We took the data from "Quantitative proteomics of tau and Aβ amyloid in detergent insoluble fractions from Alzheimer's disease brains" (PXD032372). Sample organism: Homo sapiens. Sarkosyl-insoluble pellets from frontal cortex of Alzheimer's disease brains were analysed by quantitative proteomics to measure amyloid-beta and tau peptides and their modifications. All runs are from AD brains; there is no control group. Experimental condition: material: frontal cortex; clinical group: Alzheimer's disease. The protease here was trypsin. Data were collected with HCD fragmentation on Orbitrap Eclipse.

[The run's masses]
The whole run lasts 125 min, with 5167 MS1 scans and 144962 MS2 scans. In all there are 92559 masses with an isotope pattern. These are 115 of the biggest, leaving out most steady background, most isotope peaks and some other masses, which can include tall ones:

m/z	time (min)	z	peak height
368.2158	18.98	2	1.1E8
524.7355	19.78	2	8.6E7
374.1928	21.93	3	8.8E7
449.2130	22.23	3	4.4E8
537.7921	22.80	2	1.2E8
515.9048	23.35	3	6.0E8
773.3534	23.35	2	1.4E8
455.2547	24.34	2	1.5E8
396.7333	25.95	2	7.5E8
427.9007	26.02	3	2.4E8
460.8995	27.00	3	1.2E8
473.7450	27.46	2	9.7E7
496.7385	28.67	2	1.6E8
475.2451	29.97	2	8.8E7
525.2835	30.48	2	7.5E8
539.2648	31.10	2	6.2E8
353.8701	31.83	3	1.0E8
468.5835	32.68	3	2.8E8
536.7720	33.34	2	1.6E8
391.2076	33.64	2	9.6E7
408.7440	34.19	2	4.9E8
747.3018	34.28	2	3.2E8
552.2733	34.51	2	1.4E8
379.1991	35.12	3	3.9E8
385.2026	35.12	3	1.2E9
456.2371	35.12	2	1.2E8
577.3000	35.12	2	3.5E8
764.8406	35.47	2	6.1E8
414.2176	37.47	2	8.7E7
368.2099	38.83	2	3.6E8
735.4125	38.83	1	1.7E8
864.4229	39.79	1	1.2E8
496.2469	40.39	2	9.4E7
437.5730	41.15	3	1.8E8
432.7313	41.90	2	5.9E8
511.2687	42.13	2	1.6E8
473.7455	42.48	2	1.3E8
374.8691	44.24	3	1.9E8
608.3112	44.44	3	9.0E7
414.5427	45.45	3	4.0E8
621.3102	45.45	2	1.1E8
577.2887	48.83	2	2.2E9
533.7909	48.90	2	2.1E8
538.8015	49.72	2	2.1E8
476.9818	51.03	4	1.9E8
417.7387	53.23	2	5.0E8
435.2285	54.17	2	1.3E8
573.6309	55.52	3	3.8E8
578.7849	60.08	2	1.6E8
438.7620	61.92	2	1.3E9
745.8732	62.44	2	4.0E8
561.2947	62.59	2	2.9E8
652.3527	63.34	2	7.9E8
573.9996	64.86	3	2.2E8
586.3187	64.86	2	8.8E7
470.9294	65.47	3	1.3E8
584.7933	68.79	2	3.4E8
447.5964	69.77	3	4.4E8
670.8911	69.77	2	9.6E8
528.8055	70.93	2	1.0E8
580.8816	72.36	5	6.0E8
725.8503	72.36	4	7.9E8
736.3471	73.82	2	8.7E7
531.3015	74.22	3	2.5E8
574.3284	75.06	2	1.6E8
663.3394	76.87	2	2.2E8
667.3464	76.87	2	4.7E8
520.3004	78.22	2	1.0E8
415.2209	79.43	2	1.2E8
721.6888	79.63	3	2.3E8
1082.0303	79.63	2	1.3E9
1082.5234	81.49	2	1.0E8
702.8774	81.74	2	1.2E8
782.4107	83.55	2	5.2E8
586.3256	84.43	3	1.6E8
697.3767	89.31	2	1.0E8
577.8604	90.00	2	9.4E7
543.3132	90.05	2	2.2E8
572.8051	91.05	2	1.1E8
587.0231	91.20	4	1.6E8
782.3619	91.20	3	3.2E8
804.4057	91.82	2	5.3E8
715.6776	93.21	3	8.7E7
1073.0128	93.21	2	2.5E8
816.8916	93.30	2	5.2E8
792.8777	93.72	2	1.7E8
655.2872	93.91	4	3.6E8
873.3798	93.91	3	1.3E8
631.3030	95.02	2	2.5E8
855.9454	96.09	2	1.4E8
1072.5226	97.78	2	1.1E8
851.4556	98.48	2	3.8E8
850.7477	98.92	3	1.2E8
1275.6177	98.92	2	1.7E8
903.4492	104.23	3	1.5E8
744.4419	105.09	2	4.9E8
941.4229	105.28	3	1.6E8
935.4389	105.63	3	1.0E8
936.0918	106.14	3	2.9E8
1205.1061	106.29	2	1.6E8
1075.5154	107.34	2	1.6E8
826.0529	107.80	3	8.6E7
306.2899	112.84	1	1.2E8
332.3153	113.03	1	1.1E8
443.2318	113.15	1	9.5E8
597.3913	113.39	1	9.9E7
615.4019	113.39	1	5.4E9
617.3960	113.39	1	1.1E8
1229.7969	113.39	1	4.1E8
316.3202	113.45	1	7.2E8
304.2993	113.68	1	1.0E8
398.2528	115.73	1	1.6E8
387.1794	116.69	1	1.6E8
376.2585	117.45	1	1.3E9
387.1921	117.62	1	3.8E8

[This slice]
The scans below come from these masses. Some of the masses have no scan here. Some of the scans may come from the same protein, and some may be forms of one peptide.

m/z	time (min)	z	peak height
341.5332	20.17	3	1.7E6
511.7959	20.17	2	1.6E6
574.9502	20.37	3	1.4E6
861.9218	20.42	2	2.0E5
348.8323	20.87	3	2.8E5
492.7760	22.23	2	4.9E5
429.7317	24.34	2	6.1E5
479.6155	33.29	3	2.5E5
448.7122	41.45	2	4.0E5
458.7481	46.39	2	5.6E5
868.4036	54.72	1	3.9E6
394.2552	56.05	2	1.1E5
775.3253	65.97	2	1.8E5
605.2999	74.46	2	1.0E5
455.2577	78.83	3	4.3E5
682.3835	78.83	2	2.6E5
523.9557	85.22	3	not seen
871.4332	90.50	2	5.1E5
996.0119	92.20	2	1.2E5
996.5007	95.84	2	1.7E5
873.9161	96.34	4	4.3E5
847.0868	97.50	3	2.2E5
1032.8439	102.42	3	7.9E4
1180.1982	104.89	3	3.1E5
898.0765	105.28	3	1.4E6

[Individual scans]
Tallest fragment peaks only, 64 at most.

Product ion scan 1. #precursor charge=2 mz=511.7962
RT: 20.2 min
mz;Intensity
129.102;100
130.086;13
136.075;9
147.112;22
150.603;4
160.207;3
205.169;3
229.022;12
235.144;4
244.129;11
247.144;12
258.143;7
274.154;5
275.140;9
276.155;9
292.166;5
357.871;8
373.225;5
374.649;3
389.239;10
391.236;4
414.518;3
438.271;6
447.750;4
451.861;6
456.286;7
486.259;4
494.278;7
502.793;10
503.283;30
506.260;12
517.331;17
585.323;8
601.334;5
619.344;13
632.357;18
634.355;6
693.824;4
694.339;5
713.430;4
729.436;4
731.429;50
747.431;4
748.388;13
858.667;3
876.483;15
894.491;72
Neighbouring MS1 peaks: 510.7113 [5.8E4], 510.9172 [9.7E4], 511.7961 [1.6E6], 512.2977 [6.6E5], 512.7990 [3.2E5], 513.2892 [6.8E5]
Peptide candidates:
1) KYVDKLEK (confidence 99%)
From: Ubiquitin carboxyl-terminal hydrolase 5 (USP5, P45974)
Peaks accounted for: 147.112 [y1], 276.155 [y2], 389.239 [y3], 517.331 [y4], 632.357 [y5], 731.429 [y6], 894.491 [y7], 447.750 [y7++], 292.166 [b2], 391.236 [b3], 506.260 [b4], 634.355 [b5], 747.431 [b6], 876.483 [b7], 129.102 [y1-H2O], 130.086 [y1-NH3], 258.143 [y2-H2O], 274.154 [b2-H2O], 275.140 [b2-NH3], 373.225 [b3-H2O], 729.436 [b6-H2O], 502.793 [p-H2O++], 503.283 [p-NH3++], 244.129 [DK internal], 486.259 [DKLE internal], 136.075 [imm. Y]

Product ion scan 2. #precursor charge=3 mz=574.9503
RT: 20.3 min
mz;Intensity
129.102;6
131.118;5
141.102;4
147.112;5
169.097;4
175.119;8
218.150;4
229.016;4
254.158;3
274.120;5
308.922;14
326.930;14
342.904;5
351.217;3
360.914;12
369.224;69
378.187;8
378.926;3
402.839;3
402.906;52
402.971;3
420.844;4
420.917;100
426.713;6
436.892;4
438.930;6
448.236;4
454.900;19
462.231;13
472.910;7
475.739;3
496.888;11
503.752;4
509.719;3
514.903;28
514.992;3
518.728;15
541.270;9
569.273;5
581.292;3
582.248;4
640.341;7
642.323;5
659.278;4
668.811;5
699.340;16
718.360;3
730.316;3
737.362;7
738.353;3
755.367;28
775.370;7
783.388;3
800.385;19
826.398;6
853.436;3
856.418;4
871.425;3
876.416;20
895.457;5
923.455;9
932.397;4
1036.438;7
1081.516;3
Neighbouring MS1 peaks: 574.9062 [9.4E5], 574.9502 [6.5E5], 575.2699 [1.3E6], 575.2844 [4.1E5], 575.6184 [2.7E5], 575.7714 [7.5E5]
Peptide candidates:
1) RPKEEDPATGTGDPPR (confidence 99%)
From: Ubiquitin carboxyl-terminal hydrolase 5 (USP5, P45974)
Peaks accounted for: 175.119 [y1], 369.224 [y3], 541.270 [y5], 642.323 [y6], 699.340 [y7], 800.385 [y8], 871.425 [y9], 254.158 [b2], 640.341 [b5], 755.367 [b6], 378.187 [b6++], 426.713 [b7++], 923.455 [b8], 462.231 [b8++], 1081.516 [b10], 475.739 [y10-H2O++], 737.362 [b6-H2O], 503.752 [b9-H2O++], 668.811 [b13-H2O++], 895.457 [a8], 569.273 [p-NH3+++]
Further peaks fit a co-eluting peptide: LC[+57.0215]TGHEYAAK, 2+, precursor 575.27. Ions: 147.112 [y1], 218.150 [y2], 274.120 [b2], 581.292 [y5], 775.370 [y7], 876.416 [y8], 932.397 [b8]

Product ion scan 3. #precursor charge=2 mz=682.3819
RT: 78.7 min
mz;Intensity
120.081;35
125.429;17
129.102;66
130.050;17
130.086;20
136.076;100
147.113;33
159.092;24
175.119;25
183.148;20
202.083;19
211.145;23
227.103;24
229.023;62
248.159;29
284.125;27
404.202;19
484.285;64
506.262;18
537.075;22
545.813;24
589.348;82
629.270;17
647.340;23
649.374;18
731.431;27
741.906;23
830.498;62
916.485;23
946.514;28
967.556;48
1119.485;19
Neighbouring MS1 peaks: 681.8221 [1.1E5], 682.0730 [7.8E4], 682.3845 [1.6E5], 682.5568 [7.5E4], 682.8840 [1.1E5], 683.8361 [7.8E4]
Peptide candidates:
1) ADPLHVALEVATK (confidence 99%)
From: Rho GTPase-activating protein 39 (ARHGAP39, Q9C0H5)
Peaks accounted for: 147.113 [y1], 248.159 [y2], 731.431 [y7], 830.498 [y8], 967.556 [y9], 484.285 [y9++], 589.348 [y11++], 284.125 [b3], 946.514 [b9], 129.102 [y1-H2O], 130.086 [y1-NH3]

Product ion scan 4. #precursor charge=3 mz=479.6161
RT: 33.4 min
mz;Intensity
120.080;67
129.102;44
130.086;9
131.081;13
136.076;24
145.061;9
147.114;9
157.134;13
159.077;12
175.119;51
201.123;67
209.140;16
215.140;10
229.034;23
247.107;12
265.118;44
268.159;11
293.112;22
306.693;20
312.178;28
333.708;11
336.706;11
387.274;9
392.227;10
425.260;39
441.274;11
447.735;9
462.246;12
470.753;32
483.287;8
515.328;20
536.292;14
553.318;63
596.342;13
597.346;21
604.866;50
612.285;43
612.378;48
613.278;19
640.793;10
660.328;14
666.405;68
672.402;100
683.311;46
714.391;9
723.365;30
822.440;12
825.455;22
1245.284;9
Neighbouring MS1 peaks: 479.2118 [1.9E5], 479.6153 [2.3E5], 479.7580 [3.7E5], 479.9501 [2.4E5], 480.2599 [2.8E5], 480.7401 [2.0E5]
Peptide candidates:
1) DLSRPQKPQLVR (confidence 90%)
From: Transcription factor HIVEP2 (HIVEP2, P31629)
Peaks accounted for: 175.119 [y1], 387.274 [y3], 515.328 [y4], 612.378 [y5], 306.693 [y5++], 604.866 [y10++], 441.274 [y11+++], 825.455 [b7], 596.342 [y10-NH3++], 201.123 [a2]

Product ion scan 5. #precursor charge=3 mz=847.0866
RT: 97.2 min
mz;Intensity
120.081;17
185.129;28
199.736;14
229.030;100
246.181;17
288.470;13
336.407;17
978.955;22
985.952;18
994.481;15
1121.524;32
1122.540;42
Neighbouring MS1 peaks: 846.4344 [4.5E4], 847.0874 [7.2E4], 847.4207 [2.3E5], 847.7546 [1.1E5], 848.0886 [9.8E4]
Peptide candidates:
1) LAIGVEGGFDLSEEKFELDEDVK (confidence 60%)
From: Ubiquitin carboxyl-terminal hydrolase 5 (USP5, P45974), if the peptide is right
Peaks accounted for: 246.181 [y2], 994.481 [y8], 978.955 [y17++], 1121.524 [y20++], 185.129 [b2], 120.081 [imm. F]

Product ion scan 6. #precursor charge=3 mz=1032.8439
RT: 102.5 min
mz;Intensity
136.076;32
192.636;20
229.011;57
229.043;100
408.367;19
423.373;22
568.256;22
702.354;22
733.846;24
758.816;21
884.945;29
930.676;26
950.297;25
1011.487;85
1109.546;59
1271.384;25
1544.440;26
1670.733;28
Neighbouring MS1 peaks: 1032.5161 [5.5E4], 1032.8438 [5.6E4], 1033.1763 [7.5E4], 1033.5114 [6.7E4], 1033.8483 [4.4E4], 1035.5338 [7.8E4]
Peptide candidates: unidentified

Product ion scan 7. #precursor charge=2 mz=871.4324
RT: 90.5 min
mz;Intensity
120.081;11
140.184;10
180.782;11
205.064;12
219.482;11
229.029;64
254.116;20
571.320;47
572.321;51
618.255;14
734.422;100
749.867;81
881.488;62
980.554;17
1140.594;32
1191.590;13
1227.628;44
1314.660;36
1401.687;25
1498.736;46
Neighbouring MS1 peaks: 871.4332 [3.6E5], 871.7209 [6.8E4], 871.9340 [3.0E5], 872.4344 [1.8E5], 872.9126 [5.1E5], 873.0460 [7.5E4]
Peptide candidates:
1) SGVPSSSC[+57.0215]VFPTFTLR (confidence 99%)
From: Rho GTPase-activating protein 39 (ARHGAP39, Q9C0H5)
Peaks accounted for: 734.422 [y6], 881.488 [y7], 980.554 [y8], 1140.594 [y9], 1227.628 [y10], 1314.660 [y11], 1401.687 [y12], 1498.736 [y13], 749.867 [y13++], 618.255 [PSSSC[+57.0215]V internal], 120.081 [imm. F]

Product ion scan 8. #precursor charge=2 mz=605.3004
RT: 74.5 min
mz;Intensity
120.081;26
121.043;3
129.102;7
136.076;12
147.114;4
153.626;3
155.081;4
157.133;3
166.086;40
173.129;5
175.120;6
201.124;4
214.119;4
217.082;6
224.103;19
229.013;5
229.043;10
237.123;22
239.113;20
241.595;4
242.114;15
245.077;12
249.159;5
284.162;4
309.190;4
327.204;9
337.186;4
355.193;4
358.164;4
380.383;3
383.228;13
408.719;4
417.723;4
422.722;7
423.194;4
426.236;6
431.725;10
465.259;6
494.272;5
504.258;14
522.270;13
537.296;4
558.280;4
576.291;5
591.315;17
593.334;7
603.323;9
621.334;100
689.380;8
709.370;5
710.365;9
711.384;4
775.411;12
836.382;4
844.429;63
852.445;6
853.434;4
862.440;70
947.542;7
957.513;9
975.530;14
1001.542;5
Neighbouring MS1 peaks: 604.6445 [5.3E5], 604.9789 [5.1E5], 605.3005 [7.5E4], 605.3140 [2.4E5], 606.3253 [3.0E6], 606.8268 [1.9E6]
Peptide candidates:
1) DELYIQLC[+57.0215]R (confidence 90%)
From: Rho GTPase-activating protein 39 (ARHGAP39, Q9C0H5)
Peaks accounted for: 175.120 [y1], 576.291 [y4], 689.380 [y5], 852.445 [y6], 245.077 [b2], 358.164 [b3], 217.082 [a2], 136.076 [imm. Y]

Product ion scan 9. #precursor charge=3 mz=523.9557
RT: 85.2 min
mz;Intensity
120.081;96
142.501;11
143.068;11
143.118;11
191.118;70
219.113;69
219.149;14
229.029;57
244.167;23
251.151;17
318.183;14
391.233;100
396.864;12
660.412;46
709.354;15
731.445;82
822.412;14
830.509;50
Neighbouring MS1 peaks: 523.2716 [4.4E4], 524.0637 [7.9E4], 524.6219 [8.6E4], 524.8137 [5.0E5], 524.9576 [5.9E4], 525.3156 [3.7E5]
Peptide candidates: unassigned
Part of the spectrum fits: AFVAGVLPFK, 2+, precursor 524.81. Ions: 219.113 [b2], 318.183 [b3], 391.233 [y3], 660.412 [y6], 731.445 [y7], 830.509 [y8]

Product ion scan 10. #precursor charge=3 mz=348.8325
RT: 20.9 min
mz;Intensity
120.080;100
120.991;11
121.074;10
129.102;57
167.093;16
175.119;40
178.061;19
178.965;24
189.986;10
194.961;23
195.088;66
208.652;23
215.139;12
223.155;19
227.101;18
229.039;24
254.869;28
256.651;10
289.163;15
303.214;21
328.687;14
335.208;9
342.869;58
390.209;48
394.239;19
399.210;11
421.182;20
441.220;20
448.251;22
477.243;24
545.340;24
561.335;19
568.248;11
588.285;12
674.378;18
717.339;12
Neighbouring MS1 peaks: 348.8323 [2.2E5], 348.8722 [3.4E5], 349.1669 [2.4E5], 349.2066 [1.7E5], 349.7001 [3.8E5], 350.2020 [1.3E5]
Peptide candidates:
1) GHPEFSTNR (confidence 99%)
From: Ubiquitin carboxyl-terminal hydrolase 5 (USP5, P45974)
Peaks accounted for: 175.119 [y1], 289.163 [y2], 390.209 [y3], 477.243 [y4], 195.088 [b2], 421.182 [b4], 568.248 [b5], 167.093 [a2], 120.080 [imm. F]

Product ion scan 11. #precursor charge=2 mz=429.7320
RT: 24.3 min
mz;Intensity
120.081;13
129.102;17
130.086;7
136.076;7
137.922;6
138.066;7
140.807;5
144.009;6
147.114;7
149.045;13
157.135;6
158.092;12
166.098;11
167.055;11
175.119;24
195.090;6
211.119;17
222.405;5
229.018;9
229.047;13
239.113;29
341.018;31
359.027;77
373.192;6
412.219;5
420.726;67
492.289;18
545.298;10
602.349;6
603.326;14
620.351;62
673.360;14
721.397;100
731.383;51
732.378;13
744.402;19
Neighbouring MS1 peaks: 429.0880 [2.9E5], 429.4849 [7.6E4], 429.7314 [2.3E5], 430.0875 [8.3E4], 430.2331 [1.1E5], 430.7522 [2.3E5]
Peptide candidates:
1) HTQGLFR (confidence 95%)
From: Rho GTPase-activating protein 39 (ARHGAP39, Q9C0H5)
Peaks accounted for: 175.119 [y1], 492.289 [y4], 620.351 [y5], 721.397 [y6], 239.113 [b2], 158.092 [y1-NH3], 603.326 [y5-NH3], 211.119 [a2], 420.726 [p-H2O++], 120.081 [imm. F]

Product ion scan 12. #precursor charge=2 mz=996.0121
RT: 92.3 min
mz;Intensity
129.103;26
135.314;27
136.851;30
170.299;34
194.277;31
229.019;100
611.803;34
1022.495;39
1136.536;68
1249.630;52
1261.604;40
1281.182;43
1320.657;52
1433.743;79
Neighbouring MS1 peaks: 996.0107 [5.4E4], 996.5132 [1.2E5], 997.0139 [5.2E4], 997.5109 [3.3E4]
Peptide candidates:
1) LSEEVLALNGDQTEGIFR (confidence 90%)
From: Rho GTPase-activating protein 39 (ARHGAP39, Q9C0H5)
Peaks accounted for: 1022.495 [y9], 1136.536 [y10], 1249.630 [y11], 1320.657 [y12], 1433.743 [y13]

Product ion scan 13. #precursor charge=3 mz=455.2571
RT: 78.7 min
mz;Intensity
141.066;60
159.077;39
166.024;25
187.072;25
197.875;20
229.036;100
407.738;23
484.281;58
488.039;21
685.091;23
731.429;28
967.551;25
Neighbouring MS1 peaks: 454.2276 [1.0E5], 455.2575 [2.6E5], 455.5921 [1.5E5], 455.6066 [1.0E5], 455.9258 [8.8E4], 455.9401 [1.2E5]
The same neutral mass as scan 3, at another charge and at about the same time. Shared peaks include scan 3's y7, y9 and y9++.
Peptide candidates:
1) ADPLHVALEVATK (confidence 90%)
From: Rho GTPase-activating protein 39 (ARHGAP39, Q9C0H5)
Peaks accounted for: 731.429 [y7], 967.551 [y9], 484.281 [y9++], 187.072 [b2], 159.077 [a2]

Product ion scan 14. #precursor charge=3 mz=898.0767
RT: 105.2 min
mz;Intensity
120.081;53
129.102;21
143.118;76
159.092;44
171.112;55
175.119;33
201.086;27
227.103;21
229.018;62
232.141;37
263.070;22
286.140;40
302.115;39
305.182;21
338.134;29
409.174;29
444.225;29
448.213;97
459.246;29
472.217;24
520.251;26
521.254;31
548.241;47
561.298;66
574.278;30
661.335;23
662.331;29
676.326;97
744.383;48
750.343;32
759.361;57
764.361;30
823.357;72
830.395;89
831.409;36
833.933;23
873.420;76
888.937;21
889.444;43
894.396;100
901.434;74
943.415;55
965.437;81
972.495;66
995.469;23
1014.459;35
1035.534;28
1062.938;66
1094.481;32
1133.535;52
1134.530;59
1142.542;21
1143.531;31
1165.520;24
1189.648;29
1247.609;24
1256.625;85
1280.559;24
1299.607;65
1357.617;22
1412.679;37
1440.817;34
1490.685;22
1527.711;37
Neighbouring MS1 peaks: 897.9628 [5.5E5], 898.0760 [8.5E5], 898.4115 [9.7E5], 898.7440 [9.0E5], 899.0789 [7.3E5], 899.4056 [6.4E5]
Peptide candidates:
1) AVDWIFSHIDDLDAEAAM[+15.9949]DISEGR (confidence 99%)
From: Ubiquitin carboxyl-terminal hydrolase 5 (USP5, P45974)
Peaks accounted for: 175.119 [y1], 232.141 [y2], 448.213 [y4], 561.298 [y5], 676.326 [y6], 823.357 [y7], 894.396 [y8], 965.437 [y9], 1094.481 [y10], 1165.520 [y11], 1280.559 [y12], 171.112 [b2], 286.140 [b3], 472.217 [b4], 1299.607 [b11], 1412.679 [b12], 1527.711 [b13], 764.361 [b13++], 759.361 [y7-CH4SO], 830.395 [y8-CH4SO], 901.434 [y9-CH4SO], 143.118 [a2], 444.225 [a4], 201.086 [AE internal], 263.070 [M[+15.9949]D internal], 302.115 [DW internal], 120.081 [imm. F], 159.092 [imm. W]

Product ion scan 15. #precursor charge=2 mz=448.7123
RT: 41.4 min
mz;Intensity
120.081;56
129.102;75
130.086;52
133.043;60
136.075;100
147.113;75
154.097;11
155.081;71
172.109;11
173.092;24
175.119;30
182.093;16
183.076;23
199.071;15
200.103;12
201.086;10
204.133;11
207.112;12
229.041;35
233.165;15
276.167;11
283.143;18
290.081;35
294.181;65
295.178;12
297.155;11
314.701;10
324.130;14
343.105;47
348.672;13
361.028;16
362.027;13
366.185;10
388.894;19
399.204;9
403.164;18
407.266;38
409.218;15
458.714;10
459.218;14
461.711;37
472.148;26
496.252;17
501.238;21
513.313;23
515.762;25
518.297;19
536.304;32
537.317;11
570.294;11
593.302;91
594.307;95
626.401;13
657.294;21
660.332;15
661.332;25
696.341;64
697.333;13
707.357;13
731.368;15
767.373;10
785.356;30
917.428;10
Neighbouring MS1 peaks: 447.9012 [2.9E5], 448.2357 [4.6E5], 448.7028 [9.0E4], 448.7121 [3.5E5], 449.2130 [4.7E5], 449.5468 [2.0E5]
Peptide candidates:
1) EAC[+57.0215]ELFK (confidence 99%)
From: Rho GTPase-activating protein 39 (ARHGAP39, Q9C0H5)
Peaks accounted for: 147.113 [y1], 294.181 [y2], 407.266 [y3], 536.304 [y4], 696.341 [y5], 348.672 [y5++], 767.373 [y6], 201.086 [b2], 129.102 [y1-H2O], 130.086 [y1-NH3], 518.297 [y4-H2O], 183.076 [b2-H2O], 343.105 [b3-H2O], 472.148 [b4-H2O], 173.092 [a2], 403.164 [C[+57.0215]EL internal], 120.081 [imm. F], 133.043 [imm. C(cam)]

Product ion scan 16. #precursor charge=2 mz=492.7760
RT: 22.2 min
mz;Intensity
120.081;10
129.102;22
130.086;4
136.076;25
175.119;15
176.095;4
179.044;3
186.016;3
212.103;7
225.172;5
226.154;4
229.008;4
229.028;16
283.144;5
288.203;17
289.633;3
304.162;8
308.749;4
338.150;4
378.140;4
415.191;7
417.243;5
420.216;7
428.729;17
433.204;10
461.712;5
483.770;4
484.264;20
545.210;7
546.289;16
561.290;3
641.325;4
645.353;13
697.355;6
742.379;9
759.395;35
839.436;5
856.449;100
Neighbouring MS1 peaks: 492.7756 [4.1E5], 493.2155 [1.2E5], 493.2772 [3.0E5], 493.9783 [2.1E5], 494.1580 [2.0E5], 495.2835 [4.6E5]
Peptide candidates:
1) KPNVEEIR (confidence 99%)
From: Rho GTPase-activating protein 39 (ARHGAP39, Q9C0H5)
Peaks accounted for: 175.119 [y1], 288.203 [y2], 417.243 [y3], 546.289 [y4], 645.353 [y5], 759.395 [y6], 856.449 [y7], 428.729 [y7++], 226.154 [b2], 697.355 [b6], 742.379 [y6-NH3], 839.436 [y7-NH3], 420.216 [y7-NH3++], 483.770 [p-H2O++], 484.264 [p-NH3++], 212.103 [PN internal]

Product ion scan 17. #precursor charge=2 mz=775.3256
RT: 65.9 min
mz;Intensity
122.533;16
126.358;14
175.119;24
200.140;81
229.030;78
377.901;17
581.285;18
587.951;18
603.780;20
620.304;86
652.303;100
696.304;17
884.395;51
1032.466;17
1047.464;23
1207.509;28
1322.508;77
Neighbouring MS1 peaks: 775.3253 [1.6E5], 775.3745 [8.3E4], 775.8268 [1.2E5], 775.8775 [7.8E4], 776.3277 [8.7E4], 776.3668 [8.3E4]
Peptide candidates:
1) NIDC[+57.0215]YSTDFC[+57.0215]VR (confidence 99%)
From: Membrane-bound acylglycerophosphatidylinositol O-acyltransferase MBOAT7 (MBOAT7, Q96N66)
Peaks accounted for: 175.119 [y1], 581.285 [y4], 696.304 [y5], 884.395 [y7], 1047.464 [y8], 1207.509 [y9], 1322.508 [y10], 200.140 [a2]

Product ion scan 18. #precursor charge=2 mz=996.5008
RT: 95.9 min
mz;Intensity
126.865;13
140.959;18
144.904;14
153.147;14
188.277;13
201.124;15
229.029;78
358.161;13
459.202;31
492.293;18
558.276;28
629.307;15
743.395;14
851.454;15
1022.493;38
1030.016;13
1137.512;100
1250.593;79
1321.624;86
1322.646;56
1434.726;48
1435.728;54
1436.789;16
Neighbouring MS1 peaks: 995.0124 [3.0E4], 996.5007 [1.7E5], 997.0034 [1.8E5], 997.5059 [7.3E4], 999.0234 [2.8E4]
Compared with scan 12, the neutral mass is about 0.98 Da heavier. The peaks in common include that scan's y9. Moved by the same mass: that scan's y10 to 1137.512, y11 to 1250.593, y12 to 1321.624, y13 to 1434.726.
Peptide candidates:
1) LSEEVLALN[+0.9840]GDQTEGIFR (confidence 90%)
From: Rho GTPase-activating protein 39 (ARHGAP39, Q9C0H5)
Peaks accounted for: 492.293 [y4], 1022.493 [y9], 1137.512 [y10], 1250.593 [y11], 1321.624 [y12], 1434.726 [y13], 201.124 [b2], 459.202 [b4], 558.276 [b5], 358.161 [EEV internal], 1435.728 [y13 isotope]

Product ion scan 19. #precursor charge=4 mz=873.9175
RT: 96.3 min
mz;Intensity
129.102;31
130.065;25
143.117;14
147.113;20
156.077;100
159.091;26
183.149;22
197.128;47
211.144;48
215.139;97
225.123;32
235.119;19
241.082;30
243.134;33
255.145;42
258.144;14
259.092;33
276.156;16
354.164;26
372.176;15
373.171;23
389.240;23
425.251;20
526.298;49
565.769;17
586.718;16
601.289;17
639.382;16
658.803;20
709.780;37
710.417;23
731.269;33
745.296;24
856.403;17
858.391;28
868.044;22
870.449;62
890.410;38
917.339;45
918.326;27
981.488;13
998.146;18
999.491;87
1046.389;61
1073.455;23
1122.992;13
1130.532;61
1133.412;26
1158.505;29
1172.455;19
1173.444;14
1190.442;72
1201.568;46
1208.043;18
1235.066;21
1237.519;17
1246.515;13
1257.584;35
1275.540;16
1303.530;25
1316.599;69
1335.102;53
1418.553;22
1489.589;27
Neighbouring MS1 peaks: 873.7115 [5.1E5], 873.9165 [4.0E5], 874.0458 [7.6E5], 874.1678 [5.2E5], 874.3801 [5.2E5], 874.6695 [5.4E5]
Peptide candidates:
1) ELEEPLIPHEFYEQC[+57.0215]IAHYDSPEAAVAVVH (confidence 90%)
From: Rho GTPase-activating protein 39 (ARHGAP39, Q9C0H5)
Peaks accounted for: 156.077 [y1], 255.145 [y2], 425.251 [y4], 1335.102 [y23++], 890.410 [y23+++], 998.146 [y26+++], 243.134 [b2], 372.176 [b3], 225.123 [b2-H2O], 354.164 [b3-H2O], 215.139 [a2]
Further peaks fit a co-eluting peptide: IFLQDIKKPDC[+57.0215]DDWESGLNAM[+15.9949]EC[+57.0215]ALHLEK, 4+, precursor 873.66. Ions: 147.113 [y1], 276.156 [y2], 389.240 [y3], 526.298 [y4], 639.382 [y5], 710.417 [y6], 870.449 [y7], 999.491 [y8]

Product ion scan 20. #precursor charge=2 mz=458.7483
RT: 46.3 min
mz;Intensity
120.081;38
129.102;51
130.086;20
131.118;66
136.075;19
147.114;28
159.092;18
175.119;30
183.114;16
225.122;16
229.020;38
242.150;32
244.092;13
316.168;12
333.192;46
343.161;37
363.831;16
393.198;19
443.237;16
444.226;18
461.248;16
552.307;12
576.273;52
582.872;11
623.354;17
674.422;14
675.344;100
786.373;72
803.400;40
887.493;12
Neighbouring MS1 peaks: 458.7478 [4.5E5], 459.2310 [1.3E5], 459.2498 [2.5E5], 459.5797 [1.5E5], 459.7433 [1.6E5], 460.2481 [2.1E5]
Peptide candidates:
1) LQVDQWK (confidence 99%)
From: Rho GTPase-activating protein 39 (ARHGAP39, Q9C0H5)
Peaks accounted for: 147.114 [y1], 333.192 [y2], 461.248 [y3], 576.273 [y4], 675.344 [y5], 803.400 [y6], 242.150 [b2], 129.102 [y1-H2O], 130.086 [y1-NH3], 316.168 [y2-NH3], 443.237 [y3-H2O], 444.226 [y3-NH3], 786.373 [y6-NH3], 393.198 [y6-H2O++], 225.122 [b2-NH3], 244.092 [DQ internal], 343.161 [QVD internal], 159.092 [imm. W]

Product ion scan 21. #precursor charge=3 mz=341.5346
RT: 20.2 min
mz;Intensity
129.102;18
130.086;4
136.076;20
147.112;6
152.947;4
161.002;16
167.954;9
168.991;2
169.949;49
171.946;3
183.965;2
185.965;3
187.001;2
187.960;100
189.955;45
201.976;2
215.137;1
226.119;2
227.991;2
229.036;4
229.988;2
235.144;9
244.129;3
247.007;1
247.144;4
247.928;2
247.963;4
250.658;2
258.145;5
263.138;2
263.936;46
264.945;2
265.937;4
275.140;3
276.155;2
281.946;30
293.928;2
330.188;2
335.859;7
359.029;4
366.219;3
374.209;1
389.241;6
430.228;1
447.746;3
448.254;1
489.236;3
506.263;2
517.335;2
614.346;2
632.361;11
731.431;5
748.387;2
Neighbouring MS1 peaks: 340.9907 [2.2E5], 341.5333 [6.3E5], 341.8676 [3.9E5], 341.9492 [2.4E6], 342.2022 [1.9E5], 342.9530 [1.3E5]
The same neutral mass as scan 1, at another charge and at about the same time. Recurring here: that scan's b4, y1, y2, y3, y4, y5, y6 and y7++.
Peptide candidates:
1) KYVDKLEK (confidence 99%)
From: Ubiquitin carboxyl-terminal hydrolase 5 (USP5, P45974)
Peaks accounted for: 147.112 [y1], 276.155 [y2], 389.241 [y3], 517.335 [y4], 632.361 [y5], 731.431 [y6], 366.219 [y6++], 447.746 [y7++], 506.263 [b4], 129.102 [y1-H2O], 130.086 [y1-NH3], 258.145 [y2-H2O], 250.658 [y4-NH3++], 614.346 [y5-H2O], 275.140 [b2-NH3], 374.209 [b3-NH3], 489.236 [b4-NH3], 430.228 [b7-NH3++], 335.859 [p-NH3+++], 136.076 [imm. Y]

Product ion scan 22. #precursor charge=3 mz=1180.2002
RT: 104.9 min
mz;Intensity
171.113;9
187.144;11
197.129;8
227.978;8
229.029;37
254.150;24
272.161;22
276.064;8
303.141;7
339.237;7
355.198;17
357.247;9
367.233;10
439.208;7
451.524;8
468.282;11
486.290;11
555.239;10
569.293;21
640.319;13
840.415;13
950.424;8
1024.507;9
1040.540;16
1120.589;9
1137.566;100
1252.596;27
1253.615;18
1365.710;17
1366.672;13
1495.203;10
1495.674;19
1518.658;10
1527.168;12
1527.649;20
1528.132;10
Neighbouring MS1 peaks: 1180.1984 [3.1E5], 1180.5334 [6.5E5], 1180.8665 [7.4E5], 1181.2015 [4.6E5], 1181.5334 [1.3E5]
Peptide candidates:
1) LGTITPDGADVYSYDEDDM[+15.9949]VLDPSLAEHLSHF (confidence 85%)
From: Ubiquitin carboxyl-terminal hydrolase 5 (USP5, P45974)
Peaks accounted for: 303.141 [y2], 640.319 [y5], 840.415 [y7], 1137.566 [y10], 569.293 [y10++], 1252.596 [y11], 1527.168 [y27++], 171.113 [b2], 272.161 [b3], 486.290 [b5], 1040.540 [b11], 1518.658 [b28++], 254.150 [b3-H2O], 367.233 [b4-H2O], 468.282 [b5-H2O], 555.239 [PDGADV internal]

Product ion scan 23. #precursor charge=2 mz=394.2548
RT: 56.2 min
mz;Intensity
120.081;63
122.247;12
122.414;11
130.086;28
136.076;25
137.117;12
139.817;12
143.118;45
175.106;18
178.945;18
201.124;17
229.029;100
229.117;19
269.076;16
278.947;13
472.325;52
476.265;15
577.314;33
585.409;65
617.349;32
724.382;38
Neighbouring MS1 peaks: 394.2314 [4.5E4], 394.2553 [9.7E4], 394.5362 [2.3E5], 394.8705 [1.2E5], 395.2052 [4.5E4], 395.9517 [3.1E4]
Peptide candidates:
1) TTLALLR (confidence 90%)
From: Transcription factor HIVEP2 (HIVEP2, P31629) (or a close relative)
Peaks accounted for: 472.325 [y4], 585.409 [y5], 175.106 [a2]

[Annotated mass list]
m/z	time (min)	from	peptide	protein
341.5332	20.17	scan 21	KYVDKLEK	USP5
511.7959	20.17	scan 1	KYVDKLEK	USP5
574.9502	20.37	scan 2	RPKEEDPATGTGDPPR	USP5
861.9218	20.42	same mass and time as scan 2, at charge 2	RPKEEDPATGTGDPPR	USP5
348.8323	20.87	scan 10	GHPEFSTNR	USP5
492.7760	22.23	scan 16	KPNVEEIR	ARHGAP39
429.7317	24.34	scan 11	HTQGLFR	ARHGAP39
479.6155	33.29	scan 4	DLSRPQKPQLVR	HIVEP2
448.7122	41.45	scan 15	EAC[+57.0215]ELFK	ARHGAP39
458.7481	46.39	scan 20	LQVDQWK	ARHGAP39
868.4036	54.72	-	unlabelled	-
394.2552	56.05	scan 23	TTLALLR	HIVEP2 (or a close relative)
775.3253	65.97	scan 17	NIDC[+57.0215]YSTDFC[+57.0215]VR	MBOAT7
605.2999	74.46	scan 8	DELYIQLC[+57.0215]R	ARHGAP39
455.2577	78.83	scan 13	ADPLHVALEVATK	ARHGAP39
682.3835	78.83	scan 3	ADPLHVALEVATK	ARHGAP39
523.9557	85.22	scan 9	unlabelled	-
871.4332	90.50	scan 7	SGVPSSSC[+57.0215]VFPTFTLR	ARHGAP39
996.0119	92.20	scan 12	LSEEVLALNGDQTEGIFR	ARHGAP39
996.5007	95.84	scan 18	LSEEVLALN[+0.9840]GDQTEGIFR	ARHGAP39
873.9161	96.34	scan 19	ELEEPLIPHEFYEQC[+57.0215]IAHYDSPEAAVAVVH	ARHGAP39
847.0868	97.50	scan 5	LAIGVEGGFDLSEEKFELDEDVK (uncertain)	USP5, if the peptide is right
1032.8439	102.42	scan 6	unlabelled	-
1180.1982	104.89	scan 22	LGTITPDGADVYSYDEDDM[+15.9949]VLDPSLAEHLSHF	USP5
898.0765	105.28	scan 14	AVDWIFSHIDDLDAEAAM[+15.9949]DISEGR	USP5

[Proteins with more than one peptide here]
- Scans 1, 2, 10, 14, 21 and 22: 5 peptides of Ubiquitin carboxyl-terminal hydrolase 5 (USP5, P45974). These scans cover residues 78-93, 248-279, 353-360, 424-432 and 755-778 of its 858 residues. Scan 5 may belong here too.
- Scans 3, 7, 8, 11, 12, 13, 15, 16, 18, 19 and 20: 9 peptides of Rho GTPase-activating protein 39 (ARHGAP39, Q9C0H5). These scans cover residues 671-686, 705-711, 742-748, 761-773, 782-790, 869-876, 915-932, 945-951 and 972-1001 of its 1083 residues.
- Scans 4 and 23: 2 peptides of Transcription factor HIVEP2 (HIVEP2, P31629). These scans cover residues 1486-1497 and 1689-1695 of its 2446 residues. 1 of the peptides could also come from a close relative.